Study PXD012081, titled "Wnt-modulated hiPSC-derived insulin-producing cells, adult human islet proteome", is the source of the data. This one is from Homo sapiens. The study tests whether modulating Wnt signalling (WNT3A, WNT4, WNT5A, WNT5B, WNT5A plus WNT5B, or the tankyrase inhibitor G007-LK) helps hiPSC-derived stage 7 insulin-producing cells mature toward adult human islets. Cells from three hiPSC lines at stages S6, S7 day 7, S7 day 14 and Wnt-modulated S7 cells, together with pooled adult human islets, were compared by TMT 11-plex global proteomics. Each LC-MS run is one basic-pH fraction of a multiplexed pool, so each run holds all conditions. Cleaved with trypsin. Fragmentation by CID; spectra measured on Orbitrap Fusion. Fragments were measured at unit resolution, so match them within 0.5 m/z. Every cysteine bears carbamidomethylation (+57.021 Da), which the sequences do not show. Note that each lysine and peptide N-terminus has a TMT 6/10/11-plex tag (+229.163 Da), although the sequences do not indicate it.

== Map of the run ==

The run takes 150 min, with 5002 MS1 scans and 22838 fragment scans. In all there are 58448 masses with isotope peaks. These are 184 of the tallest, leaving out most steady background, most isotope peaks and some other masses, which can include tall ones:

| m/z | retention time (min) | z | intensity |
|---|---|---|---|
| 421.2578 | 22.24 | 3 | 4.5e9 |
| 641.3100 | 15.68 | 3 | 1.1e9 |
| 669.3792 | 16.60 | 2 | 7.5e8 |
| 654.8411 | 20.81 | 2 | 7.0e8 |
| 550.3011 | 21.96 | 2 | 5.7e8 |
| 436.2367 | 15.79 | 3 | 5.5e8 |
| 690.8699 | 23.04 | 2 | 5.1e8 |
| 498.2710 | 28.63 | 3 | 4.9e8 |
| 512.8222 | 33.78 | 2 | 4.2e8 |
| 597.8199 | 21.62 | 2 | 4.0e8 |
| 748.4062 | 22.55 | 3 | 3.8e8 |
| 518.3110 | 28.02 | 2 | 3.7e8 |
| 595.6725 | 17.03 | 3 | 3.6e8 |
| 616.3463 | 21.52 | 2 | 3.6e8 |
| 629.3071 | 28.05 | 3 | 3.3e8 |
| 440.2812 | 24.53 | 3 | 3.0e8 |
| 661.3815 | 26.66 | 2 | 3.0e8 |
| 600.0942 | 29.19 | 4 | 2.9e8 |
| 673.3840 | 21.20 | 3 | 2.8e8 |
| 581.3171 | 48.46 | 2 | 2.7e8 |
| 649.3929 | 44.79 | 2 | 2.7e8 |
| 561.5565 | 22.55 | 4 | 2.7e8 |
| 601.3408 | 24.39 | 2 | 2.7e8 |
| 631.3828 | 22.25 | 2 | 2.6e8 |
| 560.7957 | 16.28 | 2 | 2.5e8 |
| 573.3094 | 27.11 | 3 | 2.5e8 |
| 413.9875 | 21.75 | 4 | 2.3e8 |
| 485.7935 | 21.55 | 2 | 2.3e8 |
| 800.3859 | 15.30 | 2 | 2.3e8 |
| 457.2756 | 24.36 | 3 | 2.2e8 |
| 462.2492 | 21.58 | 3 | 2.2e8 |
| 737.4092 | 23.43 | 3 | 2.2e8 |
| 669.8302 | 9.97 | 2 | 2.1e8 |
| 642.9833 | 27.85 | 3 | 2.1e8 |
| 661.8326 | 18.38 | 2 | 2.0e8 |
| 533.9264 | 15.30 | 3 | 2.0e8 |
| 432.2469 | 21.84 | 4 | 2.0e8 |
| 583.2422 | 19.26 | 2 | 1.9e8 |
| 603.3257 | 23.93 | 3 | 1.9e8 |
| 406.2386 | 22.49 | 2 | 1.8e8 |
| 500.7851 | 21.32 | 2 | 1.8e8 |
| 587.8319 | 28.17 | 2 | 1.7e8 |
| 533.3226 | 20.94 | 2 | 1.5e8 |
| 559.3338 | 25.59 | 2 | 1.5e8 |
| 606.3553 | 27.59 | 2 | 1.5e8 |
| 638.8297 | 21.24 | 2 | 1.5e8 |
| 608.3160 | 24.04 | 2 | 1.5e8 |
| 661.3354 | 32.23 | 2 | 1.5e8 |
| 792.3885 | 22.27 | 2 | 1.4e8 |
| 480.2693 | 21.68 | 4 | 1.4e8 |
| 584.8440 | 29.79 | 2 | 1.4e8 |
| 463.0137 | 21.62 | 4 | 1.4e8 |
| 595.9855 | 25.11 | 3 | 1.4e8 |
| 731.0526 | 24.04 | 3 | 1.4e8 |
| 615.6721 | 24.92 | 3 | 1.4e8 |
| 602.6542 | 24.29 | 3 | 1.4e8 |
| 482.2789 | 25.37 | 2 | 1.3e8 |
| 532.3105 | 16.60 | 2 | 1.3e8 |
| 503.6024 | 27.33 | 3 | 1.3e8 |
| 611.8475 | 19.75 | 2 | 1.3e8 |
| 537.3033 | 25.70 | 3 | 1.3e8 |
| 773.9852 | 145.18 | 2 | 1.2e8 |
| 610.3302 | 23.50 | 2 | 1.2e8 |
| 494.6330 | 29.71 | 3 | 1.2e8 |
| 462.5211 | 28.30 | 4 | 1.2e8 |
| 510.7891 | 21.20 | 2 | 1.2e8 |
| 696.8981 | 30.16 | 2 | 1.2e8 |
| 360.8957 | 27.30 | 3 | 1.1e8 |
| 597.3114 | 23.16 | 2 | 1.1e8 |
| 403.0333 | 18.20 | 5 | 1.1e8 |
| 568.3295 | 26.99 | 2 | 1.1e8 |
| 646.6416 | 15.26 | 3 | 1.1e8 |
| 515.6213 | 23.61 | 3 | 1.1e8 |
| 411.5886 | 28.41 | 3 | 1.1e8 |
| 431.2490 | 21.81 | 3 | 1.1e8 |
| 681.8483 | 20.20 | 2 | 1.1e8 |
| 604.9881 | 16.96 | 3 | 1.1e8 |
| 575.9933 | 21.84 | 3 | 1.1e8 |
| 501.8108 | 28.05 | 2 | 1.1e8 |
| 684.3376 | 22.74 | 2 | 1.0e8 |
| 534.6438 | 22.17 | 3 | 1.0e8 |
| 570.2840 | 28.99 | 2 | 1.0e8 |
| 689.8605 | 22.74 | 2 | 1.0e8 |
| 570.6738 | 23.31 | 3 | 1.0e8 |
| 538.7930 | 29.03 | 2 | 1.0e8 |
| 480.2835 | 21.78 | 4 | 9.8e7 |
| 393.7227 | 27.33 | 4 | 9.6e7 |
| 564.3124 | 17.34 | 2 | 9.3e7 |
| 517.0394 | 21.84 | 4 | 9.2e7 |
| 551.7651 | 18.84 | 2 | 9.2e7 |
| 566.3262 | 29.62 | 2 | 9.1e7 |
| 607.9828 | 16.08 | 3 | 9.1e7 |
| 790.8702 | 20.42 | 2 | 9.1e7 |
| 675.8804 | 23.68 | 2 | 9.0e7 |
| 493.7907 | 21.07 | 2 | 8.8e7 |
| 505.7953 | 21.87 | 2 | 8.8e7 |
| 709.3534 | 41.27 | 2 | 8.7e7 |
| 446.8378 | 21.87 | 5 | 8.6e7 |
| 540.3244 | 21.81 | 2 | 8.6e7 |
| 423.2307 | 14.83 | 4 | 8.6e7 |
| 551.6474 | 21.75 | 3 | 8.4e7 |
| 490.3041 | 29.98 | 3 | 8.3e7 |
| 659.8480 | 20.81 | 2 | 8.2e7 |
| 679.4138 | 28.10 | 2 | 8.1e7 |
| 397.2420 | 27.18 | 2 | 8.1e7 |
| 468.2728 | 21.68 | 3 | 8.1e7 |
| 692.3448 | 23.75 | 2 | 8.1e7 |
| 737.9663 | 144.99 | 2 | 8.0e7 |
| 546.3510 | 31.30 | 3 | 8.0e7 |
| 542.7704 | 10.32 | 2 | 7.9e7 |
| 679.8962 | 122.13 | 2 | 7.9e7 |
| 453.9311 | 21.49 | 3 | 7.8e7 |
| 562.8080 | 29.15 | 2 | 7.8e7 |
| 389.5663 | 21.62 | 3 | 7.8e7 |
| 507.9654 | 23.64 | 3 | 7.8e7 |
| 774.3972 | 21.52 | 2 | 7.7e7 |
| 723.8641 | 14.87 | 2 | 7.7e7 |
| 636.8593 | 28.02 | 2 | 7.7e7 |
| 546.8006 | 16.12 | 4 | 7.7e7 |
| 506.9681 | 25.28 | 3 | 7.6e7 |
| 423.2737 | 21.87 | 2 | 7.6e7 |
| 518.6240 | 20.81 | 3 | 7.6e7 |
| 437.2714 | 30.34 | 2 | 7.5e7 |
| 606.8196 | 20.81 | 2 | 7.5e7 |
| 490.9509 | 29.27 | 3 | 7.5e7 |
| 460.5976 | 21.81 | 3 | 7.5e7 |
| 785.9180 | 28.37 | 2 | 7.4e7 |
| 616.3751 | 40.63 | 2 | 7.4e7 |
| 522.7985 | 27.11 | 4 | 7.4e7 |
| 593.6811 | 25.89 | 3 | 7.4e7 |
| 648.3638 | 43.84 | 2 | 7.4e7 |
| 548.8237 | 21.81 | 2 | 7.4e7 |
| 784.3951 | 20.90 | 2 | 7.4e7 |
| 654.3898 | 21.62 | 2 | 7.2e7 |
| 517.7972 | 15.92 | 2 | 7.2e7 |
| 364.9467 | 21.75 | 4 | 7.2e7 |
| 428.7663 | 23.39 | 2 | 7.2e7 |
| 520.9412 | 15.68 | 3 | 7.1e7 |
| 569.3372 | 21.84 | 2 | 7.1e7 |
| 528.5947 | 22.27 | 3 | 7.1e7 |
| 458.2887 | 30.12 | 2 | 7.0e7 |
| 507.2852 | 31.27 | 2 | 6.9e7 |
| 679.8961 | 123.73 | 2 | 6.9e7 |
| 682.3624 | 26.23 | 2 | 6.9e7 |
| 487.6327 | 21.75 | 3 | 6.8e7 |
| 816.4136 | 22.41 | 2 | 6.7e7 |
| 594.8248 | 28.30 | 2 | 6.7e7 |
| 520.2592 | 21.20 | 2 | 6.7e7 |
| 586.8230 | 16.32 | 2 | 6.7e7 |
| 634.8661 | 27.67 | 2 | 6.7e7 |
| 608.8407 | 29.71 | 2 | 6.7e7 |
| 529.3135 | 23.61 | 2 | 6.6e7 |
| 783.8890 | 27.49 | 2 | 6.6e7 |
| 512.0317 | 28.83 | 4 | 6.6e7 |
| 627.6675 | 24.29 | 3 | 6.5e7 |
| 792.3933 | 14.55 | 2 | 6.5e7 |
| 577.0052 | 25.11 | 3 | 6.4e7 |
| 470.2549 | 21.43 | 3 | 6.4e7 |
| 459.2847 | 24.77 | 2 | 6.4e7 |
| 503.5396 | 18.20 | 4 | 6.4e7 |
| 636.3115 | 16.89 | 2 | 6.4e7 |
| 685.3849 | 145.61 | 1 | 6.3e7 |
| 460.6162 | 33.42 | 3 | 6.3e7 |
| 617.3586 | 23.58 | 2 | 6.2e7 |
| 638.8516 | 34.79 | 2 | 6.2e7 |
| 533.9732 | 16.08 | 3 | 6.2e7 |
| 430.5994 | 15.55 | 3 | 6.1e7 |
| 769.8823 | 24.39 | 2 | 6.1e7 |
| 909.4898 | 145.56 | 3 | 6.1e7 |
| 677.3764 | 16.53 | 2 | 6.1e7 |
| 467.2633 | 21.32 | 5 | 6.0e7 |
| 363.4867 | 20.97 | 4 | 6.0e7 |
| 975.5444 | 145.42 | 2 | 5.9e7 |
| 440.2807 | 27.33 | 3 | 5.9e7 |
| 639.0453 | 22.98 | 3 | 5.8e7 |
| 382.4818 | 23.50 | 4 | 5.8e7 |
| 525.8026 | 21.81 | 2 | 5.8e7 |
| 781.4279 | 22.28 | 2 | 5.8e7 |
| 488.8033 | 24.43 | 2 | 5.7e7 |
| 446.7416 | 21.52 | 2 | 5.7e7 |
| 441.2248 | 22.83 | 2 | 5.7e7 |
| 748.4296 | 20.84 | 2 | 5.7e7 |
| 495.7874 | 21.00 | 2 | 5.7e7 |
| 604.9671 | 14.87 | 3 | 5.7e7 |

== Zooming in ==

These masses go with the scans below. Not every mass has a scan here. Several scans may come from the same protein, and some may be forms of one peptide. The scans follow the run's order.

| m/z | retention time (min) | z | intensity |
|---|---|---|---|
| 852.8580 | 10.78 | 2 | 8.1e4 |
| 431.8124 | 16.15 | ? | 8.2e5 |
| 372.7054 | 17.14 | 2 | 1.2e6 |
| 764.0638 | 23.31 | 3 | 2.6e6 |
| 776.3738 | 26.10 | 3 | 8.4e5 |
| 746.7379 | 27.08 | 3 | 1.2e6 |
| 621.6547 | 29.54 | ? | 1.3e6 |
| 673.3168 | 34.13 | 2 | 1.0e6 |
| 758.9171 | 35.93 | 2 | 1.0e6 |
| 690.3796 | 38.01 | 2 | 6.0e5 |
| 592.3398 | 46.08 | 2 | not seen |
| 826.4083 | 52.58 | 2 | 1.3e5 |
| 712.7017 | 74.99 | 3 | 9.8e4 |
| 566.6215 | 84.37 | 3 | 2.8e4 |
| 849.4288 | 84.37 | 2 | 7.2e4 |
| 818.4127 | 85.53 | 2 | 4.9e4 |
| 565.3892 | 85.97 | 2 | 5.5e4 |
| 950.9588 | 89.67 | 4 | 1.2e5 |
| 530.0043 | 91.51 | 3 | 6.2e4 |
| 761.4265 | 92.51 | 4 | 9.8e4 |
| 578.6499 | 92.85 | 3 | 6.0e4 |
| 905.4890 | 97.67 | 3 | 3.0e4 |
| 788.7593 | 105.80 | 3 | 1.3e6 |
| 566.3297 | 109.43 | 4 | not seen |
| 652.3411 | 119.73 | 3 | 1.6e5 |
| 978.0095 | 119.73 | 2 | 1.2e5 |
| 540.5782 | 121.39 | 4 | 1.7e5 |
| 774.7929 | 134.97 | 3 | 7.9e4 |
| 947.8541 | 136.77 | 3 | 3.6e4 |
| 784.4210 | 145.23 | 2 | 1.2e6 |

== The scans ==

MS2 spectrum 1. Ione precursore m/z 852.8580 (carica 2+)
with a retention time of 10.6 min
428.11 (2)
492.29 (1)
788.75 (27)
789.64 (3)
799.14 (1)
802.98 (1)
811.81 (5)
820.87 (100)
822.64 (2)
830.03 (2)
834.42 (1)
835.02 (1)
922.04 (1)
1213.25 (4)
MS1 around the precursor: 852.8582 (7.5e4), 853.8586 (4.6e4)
Peaks accounted for: 1213.25 y11
Proposed peptide: M(ox)DGSM(ox)PSEMESSR - about even, 50%; else M(ox)DGSMPSEM(ox)ESSR - less likely, 10%

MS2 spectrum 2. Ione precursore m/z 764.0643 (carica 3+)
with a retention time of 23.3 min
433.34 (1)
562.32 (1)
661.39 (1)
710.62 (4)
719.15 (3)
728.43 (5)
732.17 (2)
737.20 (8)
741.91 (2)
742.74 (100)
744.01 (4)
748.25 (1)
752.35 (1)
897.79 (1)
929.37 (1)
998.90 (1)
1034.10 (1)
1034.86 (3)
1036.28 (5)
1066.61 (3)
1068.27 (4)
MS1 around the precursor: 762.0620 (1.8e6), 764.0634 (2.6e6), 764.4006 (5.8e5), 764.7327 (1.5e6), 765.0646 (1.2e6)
Peaks accounted for: 728.43 y8 2+
Proposed peptide: M(ox)NNTENCYKVEGK - highly likely, 90%

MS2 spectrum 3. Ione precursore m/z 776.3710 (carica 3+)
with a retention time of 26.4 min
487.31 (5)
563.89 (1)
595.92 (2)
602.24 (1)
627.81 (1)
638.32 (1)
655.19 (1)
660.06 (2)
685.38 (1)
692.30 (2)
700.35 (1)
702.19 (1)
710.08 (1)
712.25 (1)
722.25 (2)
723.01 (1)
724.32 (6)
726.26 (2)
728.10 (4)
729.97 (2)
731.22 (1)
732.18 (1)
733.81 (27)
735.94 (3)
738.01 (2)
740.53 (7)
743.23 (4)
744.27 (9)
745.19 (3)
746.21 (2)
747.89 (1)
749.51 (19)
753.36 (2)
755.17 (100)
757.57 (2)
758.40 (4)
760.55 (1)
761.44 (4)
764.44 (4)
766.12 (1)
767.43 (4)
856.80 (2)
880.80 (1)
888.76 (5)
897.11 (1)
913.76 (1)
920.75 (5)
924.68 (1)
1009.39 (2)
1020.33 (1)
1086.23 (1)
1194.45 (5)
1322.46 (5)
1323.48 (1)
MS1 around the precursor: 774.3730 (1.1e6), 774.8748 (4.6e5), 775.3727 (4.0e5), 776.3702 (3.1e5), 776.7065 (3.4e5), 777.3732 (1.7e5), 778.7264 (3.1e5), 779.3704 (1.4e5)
Peaks accounted for: 749.51 y6; 595.92 b8 2+; 724.32 b10 2+
Proposed peptide: EREM(ox)VATQQEMM(ox)DAQLR - more likely than not, 75%; else EREM(ox)VATQQEM(ox)MDAQLR - less likely, 15%

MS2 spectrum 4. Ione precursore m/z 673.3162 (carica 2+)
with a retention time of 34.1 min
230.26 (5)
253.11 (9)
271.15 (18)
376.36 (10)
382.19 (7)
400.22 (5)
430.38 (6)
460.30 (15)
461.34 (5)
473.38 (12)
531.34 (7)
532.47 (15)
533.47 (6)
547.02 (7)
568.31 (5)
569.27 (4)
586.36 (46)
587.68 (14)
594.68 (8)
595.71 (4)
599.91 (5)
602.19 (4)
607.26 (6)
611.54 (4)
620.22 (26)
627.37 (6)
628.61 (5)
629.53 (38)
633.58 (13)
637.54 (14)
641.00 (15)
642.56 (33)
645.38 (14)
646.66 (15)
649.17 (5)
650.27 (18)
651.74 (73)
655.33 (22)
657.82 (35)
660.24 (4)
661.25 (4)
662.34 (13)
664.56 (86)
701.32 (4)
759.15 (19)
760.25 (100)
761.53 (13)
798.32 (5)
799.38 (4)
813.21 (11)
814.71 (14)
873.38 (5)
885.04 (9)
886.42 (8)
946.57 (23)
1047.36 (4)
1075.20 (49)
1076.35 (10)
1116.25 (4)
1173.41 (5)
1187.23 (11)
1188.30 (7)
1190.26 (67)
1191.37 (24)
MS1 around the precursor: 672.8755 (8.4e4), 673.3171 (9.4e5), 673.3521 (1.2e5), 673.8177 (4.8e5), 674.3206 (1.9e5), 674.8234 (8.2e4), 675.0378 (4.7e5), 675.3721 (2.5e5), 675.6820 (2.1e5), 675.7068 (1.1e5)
Peaks accounted for: 271.15 y2; 400.22 y3; 586.36 y4; 701.32 y5; 430.38 b2; 531.34 b3; 645.38 b4; 760.25 b5; 946.57 b6; 1190.26 b8; 253.11 y2-H2O; 382.19 y3-H2O; 568.31 y4-H2O; 798.32 y6-NH3; 627.37 b4-H2O; 1173.41 b8-NH3; 664.56 precursor-H2O 2+; 1191.37 b8 isotope
Proposed peptide: SLTNDWEDH - almost certain, 99%

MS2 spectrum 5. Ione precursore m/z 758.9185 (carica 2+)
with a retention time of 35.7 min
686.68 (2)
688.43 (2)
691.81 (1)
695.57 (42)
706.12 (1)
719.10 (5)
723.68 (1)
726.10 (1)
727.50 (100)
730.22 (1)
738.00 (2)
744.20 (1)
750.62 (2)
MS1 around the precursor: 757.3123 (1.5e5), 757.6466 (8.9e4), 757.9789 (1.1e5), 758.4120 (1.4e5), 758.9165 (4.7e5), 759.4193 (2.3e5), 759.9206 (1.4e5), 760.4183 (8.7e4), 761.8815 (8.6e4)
Peaks accounted for: no ion series assigned
Proposed peptide: M(ox)VNYIQM(ox)K - about even, 60%

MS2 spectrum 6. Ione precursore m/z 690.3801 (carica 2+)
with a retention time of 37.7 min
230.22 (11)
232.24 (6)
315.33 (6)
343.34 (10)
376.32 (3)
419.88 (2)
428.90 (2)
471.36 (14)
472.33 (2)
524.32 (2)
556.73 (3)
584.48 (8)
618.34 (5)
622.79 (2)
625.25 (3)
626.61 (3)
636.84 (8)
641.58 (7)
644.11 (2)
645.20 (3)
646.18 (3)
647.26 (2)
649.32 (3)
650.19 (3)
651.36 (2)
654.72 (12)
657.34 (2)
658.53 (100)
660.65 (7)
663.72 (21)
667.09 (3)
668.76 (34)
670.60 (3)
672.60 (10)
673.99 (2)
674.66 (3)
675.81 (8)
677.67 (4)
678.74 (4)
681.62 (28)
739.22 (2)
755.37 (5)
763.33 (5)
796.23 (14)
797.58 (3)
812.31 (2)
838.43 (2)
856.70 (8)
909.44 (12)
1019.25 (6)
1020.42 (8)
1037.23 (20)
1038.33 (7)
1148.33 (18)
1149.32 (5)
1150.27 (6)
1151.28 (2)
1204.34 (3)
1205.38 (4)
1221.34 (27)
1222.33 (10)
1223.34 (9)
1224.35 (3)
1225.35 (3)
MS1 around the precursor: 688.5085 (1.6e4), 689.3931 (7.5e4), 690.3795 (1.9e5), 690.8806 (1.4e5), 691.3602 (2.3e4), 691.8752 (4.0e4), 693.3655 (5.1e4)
Peaks accounted for: 232.24 y2; 524.32 y4; 625.25 y5; 796.23 y7; 909.44 y8; 1037.23 y9; 343.34 b1; 471.36 b2; 584.48 b3; 641.58 b4; 755.37 b5; 856.70 b6; 1020.42 y9-NH3; 838.43 b6-H2O; 315.33 a1; 681.62 precursor-H2O 2+; 472.33 b2 isotope; 1038.33 y9 isotope
Proposed peptide: IQIGNTYEGR - almost certain, 99%

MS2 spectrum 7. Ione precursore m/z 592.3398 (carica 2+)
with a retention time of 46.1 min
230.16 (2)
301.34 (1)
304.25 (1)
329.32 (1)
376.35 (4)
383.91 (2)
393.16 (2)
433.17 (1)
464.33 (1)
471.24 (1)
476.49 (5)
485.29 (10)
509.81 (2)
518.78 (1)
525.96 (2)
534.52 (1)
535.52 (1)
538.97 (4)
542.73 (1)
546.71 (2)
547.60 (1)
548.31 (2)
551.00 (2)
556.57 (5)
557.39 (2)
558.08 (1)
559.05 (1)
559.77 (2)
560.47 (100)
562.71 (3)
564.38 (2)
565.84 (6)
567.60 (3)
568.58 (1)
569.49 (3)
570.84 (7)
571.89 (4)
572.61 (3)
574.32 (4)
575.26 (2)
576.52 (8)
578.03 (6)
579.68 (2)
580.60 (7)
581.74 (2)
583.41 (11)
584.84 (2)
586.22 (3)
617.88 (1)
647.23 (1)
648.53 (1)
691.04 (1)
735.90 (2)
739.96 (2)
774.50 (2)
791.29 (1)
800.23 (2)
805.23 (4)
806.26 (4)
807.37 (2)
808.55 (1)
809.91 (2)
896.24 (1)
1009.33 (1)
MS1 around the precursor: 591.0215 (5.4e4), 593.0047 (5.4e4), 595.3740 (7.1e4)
Peaks accounted for: 583.41 precursor-H2O 2+
Proposed peptide: VM(ox)VYSALR - more likely than not, 65%

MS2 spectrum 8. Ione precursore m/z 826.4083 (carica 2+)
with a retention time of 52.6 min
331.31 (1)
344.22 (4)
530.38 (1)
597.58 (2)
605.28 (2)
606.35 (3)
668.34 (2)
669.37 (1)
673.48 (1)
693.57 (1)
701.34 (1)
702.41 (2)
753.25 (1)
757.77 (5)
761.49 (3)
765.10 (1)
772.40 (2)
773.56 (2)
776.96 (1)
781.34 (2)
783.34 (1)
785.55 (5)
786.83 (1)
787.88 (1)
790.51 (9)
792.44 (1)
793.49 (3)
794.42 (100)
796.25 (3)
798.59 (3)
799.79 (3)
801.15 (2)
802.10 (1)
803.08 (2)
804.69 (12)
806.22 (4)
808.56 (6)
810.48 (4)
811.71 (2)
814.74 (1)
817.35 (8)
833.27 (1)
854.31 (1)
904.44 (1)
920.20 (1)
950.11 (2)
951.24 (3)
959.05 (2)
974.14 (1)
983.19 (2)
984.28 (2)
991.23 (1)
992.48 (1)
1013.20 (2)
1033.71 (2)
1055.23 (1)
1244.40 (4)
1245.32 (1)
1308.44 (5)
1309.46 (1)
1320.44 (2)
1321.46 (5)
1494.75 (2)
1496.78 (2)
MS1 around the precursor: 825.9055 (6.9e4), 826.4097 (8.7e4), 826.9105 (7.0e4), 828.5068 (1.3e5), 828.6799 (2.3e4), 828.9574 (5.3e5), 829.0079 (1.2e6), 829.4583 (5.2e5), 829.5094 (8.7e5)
Peaks accounted for: 606.35 y10 2+; 1308.44 y11; 344.22 b1; 668.34 b5; 817.35 precursor-H2O 2+; 1309.46 y11 isotope
Proposed peptide: NPGVAWEYSM(ox)PR - highly likely, 90%

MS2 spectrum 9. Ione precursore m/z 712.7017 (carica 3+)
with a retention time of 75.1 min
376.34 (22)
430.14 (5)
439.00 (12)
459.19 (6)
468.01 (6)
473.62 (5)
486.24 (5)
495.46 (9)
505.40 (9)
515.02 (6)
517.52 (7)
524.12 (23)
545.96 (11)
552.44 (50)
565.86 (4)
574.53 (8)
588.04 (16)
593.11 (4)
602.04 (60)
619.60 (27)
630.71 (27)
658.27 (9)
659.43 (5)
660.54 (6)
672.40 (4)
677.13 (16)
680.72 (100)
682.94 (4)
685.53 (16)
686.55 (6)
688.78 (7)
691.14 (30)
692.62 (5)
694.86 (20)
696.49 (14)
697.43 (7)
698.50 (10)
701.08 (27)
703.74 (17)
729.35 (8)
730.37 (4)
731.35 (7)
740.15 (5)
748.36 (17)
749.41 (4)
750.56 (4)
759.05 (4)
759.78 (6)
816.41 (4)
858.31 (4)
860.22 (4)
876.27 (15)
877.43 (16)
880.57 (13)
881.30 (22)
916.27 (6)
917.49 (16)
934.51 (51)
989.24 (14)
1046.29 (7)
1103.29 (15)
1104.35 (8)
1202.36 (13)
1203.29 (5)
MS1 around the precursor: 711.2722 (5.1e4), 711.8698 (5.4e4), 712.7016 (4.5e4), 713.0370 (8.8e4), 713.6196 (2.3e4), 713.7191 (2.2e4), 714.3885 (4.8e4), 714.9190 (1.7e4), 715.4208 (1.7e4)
Peaks accounted for: 376.34 y1; 505.40 y2; 748.36 y4; 877.43 y5; 934.51 y6; 545.96 y8 2+; 574.53 y9 2+; 658.27 b4; 729.35 b5; 876.27 b6; 495.46 b7 2+; 524.12 b8 2+; 552.44 b9 2+; 602.04 b10 2+; 694.86 b12 2+; 816.41 b14 2+; 917.49 y6-NH3; 858.31 b6-H2O; 630.71 y10 2+ or b11 2+; 749.41 y4 isotope
Proposed peptide: EGEIAM(ox)LGGVGEENEK - almost certain, 99%

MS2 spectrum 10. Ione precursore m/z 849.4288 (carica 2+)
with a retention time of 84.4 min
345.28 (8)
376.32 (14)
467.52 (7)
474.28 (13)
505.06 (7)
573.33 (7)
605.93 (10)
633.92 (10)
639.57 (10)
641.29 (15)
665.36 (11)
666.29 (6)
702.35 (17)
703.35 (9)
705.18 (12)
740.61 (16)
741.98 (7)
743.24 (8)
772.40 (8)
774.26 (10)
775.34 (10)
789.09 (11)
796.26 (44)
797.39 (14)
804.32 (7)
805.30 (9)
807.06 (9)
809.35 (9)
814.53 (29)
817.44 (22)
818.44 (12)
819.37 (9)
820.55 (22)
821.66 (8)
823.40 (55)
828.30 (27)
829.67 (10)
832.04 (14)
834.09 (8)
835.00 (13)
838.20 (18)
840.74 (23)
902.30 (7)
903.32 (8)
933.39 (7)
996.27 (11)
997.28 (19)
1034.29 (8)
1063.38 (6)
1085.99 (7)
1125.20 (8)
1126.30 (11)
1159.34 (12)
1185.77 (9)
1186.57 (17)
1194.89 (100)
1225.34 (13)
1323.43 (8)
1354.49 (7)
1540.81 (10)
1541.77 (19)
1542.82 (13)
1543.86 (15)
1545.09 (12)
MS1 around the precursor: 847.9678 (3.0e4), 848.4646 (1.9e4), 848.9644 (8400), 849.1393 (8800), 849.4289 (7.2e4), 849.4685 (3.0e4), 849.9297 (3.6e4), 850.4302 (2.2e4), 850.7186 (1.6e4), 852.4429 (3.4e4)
Peaks accounted for: 376.32 y1; 665.36 y3; 796.26 y4; 345.28 b1; 474.28 b2; 573.33 b3; 702.35 b4; 902.30 b6; 840.74 precursor-H2O 2+; 703.35 b4 isotope; 797.39 y4 isotope
Proposed peptide: DEVESLMCEK - highly likely, 90%

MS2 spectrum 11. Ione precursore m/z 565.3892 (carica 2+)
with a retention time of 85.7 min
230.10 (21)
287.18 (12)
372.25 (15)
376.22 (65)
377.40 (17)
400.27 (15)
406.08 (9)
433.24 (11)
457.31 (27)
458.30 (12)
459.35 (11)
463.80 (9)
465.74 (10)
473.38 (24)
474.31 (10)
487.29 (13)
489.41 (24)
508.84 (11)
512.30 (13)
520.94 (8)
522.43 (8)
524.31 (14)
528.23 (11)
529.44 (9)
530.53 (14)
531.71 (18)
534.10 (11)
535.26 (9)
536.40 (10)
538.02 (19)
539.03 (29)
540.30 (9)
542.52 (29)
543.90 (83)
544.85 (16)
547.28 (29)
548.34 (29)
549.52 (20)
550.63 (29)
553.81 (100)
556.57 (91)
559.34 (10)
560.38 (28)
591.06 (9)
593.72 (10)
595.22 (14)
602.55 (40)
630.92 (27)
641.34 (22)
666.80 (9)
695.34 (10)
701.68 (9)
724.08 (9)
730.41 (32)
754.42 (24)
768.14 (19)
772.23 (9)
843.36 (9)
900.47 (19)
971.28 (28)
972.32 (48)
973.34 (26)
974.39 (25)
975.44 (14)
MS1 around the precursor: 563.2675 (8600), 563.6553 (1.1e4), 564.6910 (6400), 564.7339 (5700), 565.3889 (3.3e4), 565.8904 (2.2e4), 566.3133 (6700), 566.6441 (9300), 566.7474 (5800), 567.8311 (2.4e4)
Peaks accounted for: 376.22 y1; 489.41 y2; 560.38 y3; 730.41 y5; 287.18 b1; 400.27 b2; 457.31 b3; 641.34 b5; 754.42 b6; 372.25 a2; 556.57 precursor-H2O 2+; 377.40 y1 isotope
Proposed peptide: GLGIAIK - almost certain, 98%

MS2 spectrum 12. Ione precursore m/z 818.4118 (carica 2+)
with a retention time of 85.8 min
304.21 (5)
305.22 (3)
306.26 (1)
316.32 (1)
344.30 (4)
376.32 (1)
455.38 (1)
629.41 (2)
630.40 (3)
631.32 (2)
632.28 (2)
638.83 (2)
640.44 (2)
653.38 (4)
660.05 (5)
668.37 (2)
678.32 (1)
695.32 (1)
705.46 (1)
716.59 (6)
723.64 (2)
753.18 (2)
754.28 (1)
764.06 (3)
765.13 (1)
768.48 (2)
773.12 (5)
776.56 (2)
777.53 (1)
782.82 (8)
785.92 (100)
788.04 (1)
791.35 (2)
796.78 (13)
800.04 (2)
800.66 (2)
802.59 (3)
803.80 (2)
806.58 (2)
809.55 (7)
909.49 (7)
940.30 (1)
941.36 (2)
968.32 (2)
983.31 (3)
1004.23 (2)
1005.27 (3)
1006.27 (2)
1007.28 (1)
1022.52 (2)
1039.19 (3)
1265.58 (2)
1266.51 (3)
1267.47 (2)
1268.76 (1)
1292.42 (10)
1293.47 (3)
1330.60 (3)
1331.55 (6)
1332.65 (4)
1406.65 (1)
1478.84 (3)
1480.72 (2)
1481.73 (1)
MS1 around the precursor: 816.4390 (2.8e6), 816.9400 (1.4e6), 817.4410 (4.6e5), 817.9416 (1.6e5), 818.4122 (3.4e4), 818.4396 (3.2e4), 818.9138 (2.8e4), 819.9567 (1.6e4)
Peaks accounted for: 653.38 y5; 1292.42 y11; 344.30 b1; 983.31 b7; 1022.52 y8-NH3; 809.55 precursor-H2O 2+; 1293.47 y11 isotope
Proposed peptide: NPGVAWEYSMPR - highly likely, 90%

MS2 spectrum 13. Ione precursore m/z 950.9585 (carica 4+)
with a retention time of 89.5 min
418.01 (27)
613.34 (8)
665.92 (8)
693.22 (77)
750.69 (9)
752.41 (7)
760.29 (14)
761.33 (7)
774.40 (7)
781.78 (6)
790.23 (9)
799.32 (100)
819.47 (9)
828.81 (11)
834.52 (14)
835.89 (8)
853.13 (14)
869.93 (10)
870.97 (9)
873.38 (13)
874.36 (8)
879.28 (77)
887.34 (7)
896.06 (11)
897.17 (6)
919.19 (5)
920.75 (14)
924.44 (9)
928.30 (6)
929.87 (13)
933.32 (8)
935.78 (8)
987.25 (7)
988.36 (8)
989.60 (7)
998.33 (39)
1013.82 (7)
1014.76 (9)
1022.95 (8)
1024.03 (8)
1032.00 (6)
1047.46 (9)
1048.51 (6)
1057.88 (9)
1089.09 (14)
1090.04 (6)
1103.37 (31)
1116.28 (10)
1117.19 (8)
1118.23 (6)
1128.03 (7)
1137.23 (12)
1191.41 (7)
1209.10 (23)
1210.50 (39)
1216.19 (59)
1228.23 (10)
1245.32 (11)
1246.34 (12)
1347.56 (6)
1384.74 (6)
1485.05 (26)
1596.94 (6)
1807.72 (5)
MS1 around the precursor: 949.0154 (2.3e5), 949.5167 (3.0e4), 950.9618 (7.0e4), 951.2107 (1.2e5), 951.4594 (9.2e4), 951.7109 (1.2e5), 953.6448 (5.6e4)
Peaks accounted for: 834.52 y3; 418.01 y3 2+; 1384.74 y8; 1596.94 y10; 799.32 y10 2+; 879.28 y11 2+; 998.33 y13 2+; 665.92 y13 3+; 1047.46 y14 2+; 1128.03 y15 2+; 1228.23 y17 2+; 896.06 y19 3+; 613.34 b3; 760.29 b4; 873.38 b5; 1022.95 b15 2+; 1103.37 b16 2+; 1209.10 b18 2+; 761.33 b4 isotope; 874.36 b5 isotope
Proposed peptide: YGYFLNEETNSCVTHCPDGSYQDTKK - almost certain, 99%

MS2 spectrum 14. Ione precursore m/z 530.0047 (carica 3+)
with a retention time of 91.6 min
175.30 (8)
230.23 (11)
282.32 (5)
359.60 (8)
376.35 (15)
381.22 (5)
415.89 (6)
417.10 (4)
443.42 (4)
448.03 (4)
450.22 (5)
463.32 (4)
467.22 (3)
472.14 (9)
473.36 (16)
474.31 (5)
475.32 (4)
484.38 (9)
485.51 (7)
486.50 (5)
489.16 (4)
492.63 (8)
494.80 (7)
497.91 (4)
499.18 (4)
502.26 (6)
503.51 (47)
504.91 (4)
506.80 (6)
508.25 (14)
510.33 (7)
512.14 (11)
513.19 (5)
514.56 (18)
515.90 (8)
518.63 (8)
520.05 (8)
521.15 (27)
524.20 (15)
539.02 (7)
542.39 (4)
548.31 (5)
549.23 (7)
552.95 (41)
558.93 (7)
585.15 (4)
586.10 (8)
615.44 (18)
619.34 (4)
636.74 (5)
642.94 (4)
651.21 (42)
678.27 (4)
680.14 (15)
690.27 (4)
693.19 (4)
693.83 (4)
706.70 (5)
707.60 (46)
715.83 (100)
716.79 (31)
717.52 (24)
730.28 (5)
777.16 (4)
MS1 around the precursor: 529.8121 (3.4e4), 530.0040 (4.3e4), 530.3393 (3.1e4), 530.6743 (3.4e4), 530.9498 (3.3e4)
Peaks accounted for: 175.30 y1; 484.38 y4; 615.44 y9 2+; 619.34 b3; 552.95 b6 2+; 651.21 b8 2+; 707.60 b9 2+; 524.20 precursor-H2O 3+
Proposed peptide: ELFAGKPVLR - almost certain, 99%

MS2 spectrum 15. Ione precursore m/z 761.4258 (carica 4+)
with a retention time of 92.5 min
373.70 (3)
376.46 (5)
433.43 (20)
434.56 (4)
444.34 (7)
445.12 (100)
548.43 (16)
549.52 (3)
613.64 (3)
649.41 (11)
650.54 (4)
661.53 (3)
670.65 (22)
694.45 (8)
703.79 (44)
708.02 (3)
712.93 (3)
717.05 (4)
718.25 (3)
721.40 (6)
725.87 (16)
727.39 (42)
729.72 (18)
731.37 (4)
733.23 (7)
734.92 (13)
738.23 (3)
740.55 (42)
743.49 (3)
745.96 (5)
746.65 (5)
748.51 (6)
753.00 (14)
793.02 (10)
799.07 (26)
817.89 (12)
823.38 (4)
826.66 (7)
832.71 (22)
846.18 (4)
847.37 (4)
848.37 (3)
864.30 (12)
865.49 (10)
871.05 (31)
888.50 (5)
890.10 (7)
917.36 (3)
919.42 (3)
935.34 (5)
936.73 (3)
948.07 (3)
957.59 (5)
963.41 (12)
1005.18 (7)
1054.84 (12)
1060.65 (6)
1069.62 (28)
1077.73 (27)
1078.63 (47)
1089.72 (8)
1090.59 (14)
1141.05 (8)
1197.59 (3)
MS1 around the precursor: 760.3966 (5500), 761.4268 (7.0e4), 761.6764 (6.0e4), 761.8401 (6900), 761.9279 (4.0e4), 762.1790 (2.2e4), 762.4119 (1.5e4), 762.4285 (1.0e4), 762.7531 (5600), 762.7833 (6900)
Peaks accounted for: 376.46 y1; 433.43 y2; 548.43 y3; 649.41 y4; 864.30 y6; 888.50 b3; 445.12 b3 2+; 817.89 b7 2+; 1005.18 b11 2+; 670.65 b11 3+; 1054.84 b12 2+; 703.79 b12 3+; 1090.59 b13 2+; 727.39 b13 3+; 1141.05 b14 2+; 799.07 b15 3+; 832.71 b16 3+; 871.05 b17 3+; 434.56 y2 isotope; 549.52 y3 isotope; 650.54 y4 isotope
Proposed peptide: KWDPYKQGFGNVATNTDGK - almost certain, 99%

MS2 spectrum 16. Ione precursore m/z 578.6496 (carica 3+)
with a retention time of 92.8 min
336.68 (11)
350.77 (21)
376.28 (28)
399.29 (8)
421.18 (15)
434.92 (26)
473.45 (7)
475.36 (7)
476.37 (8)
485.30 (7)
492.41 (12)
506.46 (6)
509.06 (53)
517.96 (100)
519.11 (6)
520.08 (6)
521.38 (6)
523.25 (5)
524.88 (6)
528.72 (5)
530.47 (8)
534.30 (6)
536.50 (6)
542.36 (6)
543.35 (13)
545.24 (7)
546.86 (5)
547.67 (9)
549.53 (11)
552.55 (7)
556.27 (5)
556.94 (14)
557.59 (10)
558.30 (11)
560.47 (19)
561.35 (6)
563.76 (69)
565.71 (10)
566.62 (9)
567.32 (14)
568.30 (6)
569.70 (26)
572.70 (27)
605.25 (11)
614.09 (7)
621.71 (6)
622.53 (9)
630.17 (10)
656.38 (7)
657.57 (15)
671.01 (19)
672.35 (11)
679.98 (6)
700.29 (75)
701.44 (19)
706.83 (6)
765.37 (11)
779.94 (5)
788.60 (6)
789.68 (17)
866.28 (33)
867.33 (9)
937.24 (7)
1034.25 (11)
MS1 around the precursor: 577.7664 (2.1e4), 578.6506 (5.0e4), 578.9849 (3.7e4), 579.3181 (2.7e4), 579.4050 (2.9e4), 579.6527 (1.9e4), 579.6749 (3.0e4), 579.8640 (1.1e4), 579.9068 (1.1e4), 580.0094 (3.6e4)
Peaks accounted for: 421.18 y3; 492.41 y4; 605.25 y5; 765.37 y6; 866.28 y7; 517.96 y9 2+; 700.29 b4; 350.77 b4 2+; 399.29 b5 2+; 434.92 b6 2+; 485.30 b7 2+; 565.71 b8 2+; 621.71 b9 2+; 657.57 b10 2+; 706.83 b11 2+; 545.24 b3-H2O; 672.35 a4; 572.70 precursor-H2O 3+; 701.44 b4 isotope; 867.33 y7 isotope
Proposed peptide: LYGHPATCLAVFR - almost certain, 99%

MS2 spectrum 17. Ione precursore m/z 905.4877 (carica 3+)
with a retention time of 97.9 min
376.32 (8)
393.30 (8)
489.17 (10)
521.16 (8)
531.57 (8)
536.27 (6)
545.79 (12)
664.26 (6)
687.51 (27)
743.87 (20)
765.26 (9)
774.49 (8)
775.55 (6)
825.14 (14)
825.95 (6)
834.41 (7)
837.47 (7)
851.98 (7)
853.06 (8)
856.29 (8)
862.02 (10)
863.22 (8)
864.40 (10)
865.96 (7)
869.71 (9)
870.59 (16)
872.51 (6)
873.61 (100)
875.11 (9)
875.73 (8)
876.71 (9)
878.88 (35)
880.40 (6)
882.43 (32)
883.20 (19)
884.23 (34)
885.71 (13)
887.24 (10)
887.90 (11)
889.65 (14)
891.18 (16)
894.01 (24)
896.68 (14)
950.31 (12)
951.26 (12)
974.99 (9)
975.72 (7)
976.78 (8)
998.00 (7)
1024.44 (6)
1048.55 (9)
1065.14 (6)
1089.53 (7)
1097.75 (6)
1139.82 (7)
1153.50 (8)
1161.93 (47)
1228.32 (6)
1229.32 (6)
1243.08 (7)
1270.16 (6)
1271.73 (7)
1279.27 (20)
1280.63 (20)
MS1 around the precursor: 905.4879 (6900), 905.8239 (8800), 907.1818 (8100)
Peaks accounted for: 376.32 y1; 536.27 y2; 664.26 y3; 765.26 y4; 950.31 y6; 869.71 y13 2+; 393.30 b1; 976.78 b4; 489.17 b4 2+; 545.79 b5 2+; 743.87 b9 2+; 825.14 b10 2+; 882.43 b11 2+; 974.99 b13 2+; 873.61 b11-H2O 2+; 1048.55 y14 2+ or y7-NH3
Proposed peptide: YPEKLPGELYDANTQCK at M+1 - more likely than not, 70%; else YPEKLPGELYDAN(deam)TQCK - less likely, 30%

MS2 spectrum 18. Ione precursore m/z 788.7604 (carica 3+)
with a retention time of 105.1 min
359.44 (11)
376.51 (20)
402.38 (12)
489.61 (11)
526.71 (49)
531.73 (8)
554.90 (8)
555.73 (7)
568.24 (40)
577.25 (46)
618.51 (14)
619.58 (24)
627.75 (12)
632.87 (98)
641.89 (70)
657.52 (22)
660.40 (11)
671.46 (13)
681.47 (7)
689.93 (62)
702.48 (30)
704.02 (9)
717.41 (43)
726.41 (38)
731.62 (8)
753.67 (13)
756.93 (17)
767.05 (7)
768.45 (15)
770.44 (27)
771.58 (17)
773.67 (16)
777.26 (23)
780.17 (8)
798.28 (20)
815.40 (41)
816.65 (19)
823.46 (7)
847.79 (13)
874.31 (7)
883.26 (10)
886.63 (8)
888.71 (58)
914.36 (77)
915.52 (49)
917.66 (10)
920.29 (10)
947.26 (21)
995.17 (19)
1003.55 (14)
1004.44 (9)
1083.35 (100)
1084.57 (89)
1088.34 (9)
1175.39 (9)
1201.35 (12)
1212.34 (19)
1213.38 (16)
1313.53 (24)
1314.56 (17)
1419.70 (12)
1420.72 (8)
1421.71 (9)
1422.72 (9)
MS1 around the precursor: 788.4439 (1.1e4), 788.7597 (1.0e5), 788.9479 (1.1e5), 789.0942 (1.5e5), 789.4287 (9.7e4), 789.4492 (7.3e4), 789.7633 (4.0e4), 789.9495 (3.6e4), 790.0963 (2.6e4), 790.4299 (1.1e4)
Peaks accounted for: 671.46 y6; 770.44 y7; 1083.35 y10; 1212.34 y11; 1313.53 y12; 657.52 y12 2+; 702.48 b4; 815.40 b5; 914.36 b6; 526.71 b7 2+; 577.25 b8 2+; 689.93 b10 2+; 847.79 b13 2+; 883.26 b14 2+; 947.26 b15 2+; 798.28 b12 2+ or b5-NH3; 1003.55 y18 2+ or b16 2+; 771.58 y7 isotope; 915.52 b6 isotope; 1213.38 y11 isotope; 1314.56 y12 isotope
Proposed peptide: ETIELVHTEPTDVAQLPSR - almost certain, 99%

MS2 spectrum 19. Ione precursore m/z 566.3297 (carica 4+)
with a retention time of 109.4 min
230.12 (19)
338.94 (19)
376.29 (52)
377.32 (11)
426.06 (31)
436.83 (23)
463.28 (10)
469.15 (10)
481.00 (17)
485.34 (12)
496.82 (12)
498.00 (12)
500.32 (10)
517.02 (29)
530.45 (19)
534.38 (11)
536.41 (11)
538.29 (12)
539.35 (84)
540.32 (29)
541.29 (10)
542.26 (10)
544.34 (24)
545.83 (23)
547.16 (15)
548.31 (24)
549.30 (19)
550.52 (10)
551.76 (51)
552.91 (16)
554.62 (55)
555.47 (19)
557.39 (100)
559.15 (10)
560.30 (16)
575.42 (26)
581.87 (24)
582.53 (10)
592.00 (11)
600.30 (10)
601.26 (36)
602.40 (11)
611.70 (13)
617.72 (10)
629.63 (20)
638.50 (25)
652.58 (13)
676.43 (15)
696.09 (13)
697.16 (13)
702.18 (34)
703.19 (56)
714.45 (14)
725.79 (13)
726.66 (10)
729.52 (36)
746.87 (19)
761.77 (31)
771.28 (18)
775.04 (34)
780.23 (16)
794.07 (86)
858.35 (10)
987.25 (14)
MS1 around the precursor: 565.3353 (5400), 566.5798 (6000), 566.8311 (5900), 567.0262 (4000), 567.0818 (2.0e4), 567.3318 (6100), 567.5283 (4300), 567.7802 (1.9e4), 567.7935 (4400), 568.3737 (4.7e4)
Peaks accounted for: 376.29 y1; 539.35 y2; 676.43 y3; 338.94 y3 2+; 638.50 y6 2+; 426.06 y6 3+; 703.19 y7 2+; 775.04 y9 2+; 554.62 y10 3+; 601.26 b3; 714.45 b4; 858.35 b6; 729.52 b9 2+; 794.07 b10 2+; 377.32 y1 isotope; 540.32 y2 isotope; 602.40 b3 isotope
Proposed peptide: IEELGSELKEHYK - almost certain, 99%

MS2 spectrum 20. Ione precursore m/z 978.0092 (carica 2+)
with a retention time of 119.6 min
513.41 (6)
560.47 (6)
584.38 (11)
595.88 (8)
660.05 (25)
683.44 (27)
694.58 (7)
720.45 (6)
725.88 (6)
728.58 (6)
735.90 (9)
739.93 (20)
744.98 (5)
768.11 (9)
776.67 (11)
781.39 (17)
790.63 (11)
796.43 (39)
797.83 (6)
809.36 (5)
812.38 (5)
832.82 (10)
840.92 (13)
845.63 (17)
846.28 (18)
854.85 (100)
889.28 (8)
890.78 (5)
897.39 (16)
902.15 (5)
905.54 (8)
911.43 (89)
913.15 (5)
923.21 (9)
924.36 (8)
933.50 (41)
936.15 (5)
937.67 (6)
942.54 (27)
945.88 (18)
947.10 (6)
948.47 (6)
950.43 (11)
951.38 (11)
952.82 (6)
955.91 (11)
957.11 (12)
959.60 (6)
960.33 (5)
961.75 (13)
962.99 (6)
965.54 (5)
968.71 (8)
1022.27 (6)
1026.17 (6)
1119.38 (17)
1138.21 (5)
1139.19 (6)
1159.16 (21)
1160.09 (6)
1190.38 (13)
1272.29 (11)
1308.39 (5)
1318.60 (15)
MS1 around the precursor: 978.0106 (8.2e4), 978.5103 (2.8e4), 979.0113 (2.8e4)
Peaks accounted for: 1022.27 y9; 1159.16 y10; 1272.29 y11; 584.38 b4; 683.44 b5; 796.43 b6; 933.50 b7; 1119.38 b9; 1190.38 b10; 1318.60 b11; 739.93 b12 2+; 854.85 b14 2+; 911.43 b15 2+; 905.54 a7; 1160.09 y10 isotope
Proposed peptide: LGLAVIHGEAQCTELD - almost certain, 99%

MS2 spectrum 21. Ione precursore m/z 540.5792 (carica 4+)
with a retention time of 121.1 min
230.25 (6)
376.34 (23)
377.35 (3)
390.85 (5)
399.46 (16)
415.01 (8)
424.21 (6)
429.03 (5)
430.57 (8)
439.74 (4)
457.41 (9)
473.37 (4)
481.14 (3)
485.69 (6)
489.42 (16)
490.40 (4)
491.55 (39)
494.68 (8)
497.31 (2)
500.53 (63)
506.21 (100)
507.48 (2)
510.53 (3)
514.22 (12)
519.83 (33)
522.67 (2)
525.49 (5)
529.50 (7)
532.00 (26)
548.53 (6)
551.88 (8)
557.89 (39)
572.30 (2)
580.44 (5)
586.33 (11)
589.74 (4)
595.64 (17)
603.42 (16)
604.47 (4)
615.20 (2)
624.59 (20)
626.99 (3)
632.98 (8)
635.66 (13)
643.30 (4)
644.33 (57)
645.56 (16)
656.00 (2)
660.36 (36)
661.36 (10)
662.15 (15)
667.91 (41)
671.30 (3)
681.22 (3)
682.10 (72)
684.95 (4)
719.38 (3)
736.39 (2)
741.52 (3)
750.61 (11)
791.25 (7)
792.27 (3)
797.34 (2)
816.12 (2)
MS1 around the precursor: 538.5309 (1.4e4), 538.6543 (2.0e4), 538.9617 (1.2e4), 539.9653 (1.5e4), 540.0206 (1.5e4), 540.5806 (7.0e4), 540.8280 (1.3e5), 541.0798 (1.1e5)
Peaks accounted for: 376.34 y1; 489.42 y2; 603.42 y3; 660.36 y4; 399.46 y5 2+; 635.66 y7 2+; 684.95 y8 2+; 506.21 y9 3+; 816.12 y10 2+; 529.50 b3; 644.33 b4; 624.59 b7 2+; 682.10 b8 2+; 750.61 b9 2+; 519.83 b10 3+; 557.89 b11 3+; 595.64 b12 3+; 586.33 y3-NH3; 377.35 y1 isotope; 490.40 y2 isotope; 604.47 y3 isotope; 661.36 y4 isotope
Proposed peptide: SIVDFVKDHGNIK - highly likely, 90%

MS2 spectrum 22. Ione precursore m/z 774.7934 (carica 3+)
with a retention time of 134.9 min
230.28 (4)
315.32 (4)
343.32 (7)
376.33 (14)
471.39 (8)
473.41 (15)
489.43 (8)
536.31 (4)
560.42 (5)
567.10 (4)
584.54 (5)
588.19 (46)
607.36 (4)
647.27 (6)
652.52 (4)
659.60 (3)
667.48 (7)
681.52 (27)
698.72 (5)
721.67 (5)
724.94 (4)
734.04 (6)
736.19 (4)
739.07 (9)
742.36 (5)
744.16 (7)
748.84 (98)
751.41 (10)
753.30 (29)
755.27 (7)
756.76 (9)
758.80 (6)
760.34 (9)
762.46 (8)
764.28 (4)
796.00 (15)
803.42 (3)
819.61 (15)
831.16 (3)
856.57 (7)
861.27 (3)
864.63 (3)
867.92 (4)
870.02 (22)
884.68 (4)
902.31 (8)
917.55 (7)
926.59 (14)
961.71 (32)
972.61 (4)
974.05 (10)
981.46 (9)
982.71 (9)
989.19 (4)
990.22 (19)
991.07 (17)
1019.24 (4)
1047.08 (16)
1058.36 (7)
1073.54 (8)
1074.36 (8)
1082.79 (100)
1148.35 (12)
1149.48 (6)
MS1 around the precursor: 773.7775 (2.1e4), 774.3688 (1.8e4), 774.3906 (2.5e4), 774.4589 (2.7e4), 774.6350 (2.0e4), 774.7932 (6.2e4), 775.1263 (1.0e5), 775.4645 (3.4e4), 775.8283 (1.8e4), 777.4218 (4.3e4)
Compared with scan 6, this peptide measures about 942.61 Da heavier. Recurring here: that scan's b1, b2, b3 and b6.
Peaks accounted for: 376.33 y1; 489.43 y2; 751.41 y4; 864.63 y5; 961.71 y6; 588.19 y8 2+; 652.52 y9 2+; 734.04 y10 2+; 870.02 y13 2+; 926.59 y14 2+; 343.32 b1; 471.39 b2; 584.54 b3; 856.57 b6; 681.52 b10 2+; 974.05 b15 2+; 315.32 a1
Proposed peptide: IQIGNTYEGRPIYVLK - almost certain, 99%

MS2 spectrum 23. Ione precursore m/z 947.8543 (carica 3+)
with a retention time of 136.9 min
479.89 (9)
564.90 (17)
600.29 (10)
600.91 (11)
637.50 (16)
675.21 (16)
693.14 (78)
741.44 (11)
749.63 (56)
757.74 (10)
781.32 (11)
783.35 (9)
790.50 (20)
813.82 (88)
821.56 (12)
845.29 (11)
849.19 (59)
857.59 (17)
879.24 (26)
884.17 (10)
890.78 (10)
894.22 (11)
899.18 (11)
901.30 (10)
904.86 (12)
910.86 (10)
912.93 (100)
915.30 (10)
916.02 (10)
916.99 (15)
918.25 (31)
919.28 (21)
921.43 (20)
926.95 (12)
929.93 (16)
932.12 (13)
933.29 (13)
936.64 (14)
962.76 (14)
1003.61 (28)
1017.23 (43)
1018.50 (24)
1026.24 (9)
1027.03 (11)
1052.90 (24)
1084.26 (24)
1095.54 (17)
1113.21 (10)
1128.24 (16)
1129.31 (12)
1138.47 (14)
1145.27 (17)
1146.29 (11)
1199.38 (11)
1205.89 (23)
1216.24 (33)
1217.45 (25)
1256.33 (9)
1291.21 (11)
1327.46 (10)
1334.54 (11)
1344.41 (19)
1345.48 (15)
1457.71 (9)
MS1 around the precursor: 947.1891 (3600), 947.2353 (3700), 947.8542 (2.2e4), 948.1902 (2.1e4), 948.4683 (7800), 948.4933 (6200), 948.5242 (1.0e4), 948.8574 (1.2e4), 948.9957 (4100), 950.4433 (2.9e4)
Peaks accounted for: 675.21 y6; 918.25 y8; 1017.23 y9; 1145.27 y10; 1216.24 y11; 1344.41 y12; 1457.71 y13; 821.56 y15 2+; 857.59 y16 2+; 479.89 b4 2+; 564.90 b6 2+; 693.14 b9 2+; 749.63 b10 2+; 813.82 b11 2+; 849.19 b12 2+; 912.93 b13 2+; 1026.24 b15 2+; 1084.26 b16 2+; 600.29 b7 2+ or y11-NH3 2+; 1199.38 b7 or y11-NH3; 919.28 y8 isotope; 1146.29 y10 isotope; 1345.48 y12 isotope
Proposed peptide: KELEGLAGQLQAQVQDNEGLSR - almost certain, 99%

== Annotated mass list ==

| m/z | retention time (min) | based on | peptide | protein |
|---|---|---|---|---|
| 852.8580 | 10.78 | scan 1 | M(ox)DGSM(ox)PSEMESSR (only a guess) | MIA2 (or a close relative), if the peptide is right |
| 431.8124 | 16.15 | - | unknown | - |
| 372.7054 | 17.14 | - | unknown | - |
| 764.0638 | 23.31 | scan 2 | M(ox)NNTENCYKVEGK | TUBGCP3 |
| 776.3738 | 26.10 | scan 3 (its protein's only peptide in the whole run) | EREM(ox)VATQQEMM(ox)DAQLR (site uncertain) | NDUFB7 (rests on one peptide) |
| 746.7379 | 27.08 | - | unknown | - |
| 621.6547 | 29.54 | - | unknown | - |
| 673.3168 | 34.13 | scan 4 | SLTNDWEDH | HSP90AB1 (or a close relative) |
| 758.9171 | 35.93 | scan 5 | M(ox)VNYIQM(ox)K (uncertain) | TWF2, if the peptide is right |
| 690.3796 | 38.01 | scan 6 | IQIGNTYEGR | CPA1 |
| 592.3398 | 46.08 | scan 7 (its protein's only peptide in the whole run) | VM(ox)VYSALR (uncertain) | APH1A, if the peptide is right (rests on one peptide) |
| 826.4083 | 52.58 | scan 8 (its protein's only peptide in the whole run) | NPGVAWEYSM(ox)PR | ADAMTS16 (rests on one peptide) |
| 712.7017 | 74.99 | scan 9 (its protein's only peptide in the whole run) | EGEIAM(ox)LGGVGEENEK | CRLF3 (rests on one peptide) |
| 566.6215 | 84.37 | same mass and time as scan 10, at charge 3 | DEVESLMCEK | PKN1 |
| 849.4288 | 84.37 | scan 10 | DEVESLMCEK | PKN1 |
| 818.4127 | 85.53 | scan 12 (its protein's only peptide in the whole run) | NPGVAWEYSMPR | ADAMTS16 (rests on one peptide) |
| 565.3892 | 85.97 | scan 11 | GLGIAIK | NIPA2 (or a close relative) |
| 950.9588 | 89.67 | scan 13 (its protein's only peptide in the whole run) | YGYFLNEETNSCVTHCPDGSYQDTKK | PCSK5 (rests on one peptide) |
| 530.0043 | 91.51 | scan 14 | ELFAGKPVLR | NIPA2 |
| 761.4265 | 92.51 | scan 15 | KWDPYKQGFGNVATNTDGK | FGB |
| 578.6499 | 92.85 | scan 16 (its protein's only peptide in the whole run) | LYGHPATCLAVFR | GTF2H4 (rests on one peptide) |
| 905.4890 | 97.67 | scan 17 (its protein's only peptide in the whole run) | YPEKLPGELYDANTQCK at M+1 (uncertain) | ADAMTS16 (rests on one peptide) |
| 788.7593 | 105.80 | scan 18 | ETIELVHTEPTDVAQLPSR | TWF2 |
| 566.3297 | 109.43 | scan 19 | IEELGSELKEHYK | POLA2 |
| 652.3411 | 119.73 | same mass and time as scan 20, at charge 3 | LGLAVIHGEAQCTELD | PRPSAP1 |
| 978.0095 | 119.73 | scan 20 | LGLAVIHGEAQCTELD | PRPSAP1 |
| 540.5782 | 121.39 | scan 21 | SIVDFVKDHGNIK | CPA1 |
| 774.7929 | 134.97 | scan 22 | IQIGNTYEGRPIYVLK | CPA1 |
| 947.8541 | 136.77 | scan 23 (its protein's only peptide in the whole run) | KELEGLAGQLQAQVQDNEGLSR | GOLGA2 (rests on one peptide) |
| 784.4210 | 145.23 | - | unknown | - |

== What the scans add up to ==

- Scans 6, 21 and 22: 3 peptides of Carboxypeptidase A1 (CPA1, P15085). These scans cover residues 146-161 and 288-300 of its 419 residues.
- Scans 8, 12 and 17: 2 peptides of A disintegrin and metalloproteinase with thrombospondin motifs 16 (ADAMTS16, Q8TE57). These scans cover residues 503-519 and 848-859 of its 1224 residues.
- Scans 11 and 14: 2 peptides of Magnesium transporter NIPA2 (NIPA2, Q8N8Q9). These scans cover residues 198-214 of its 360 residues. 1 of the peptides could also come from a close relative.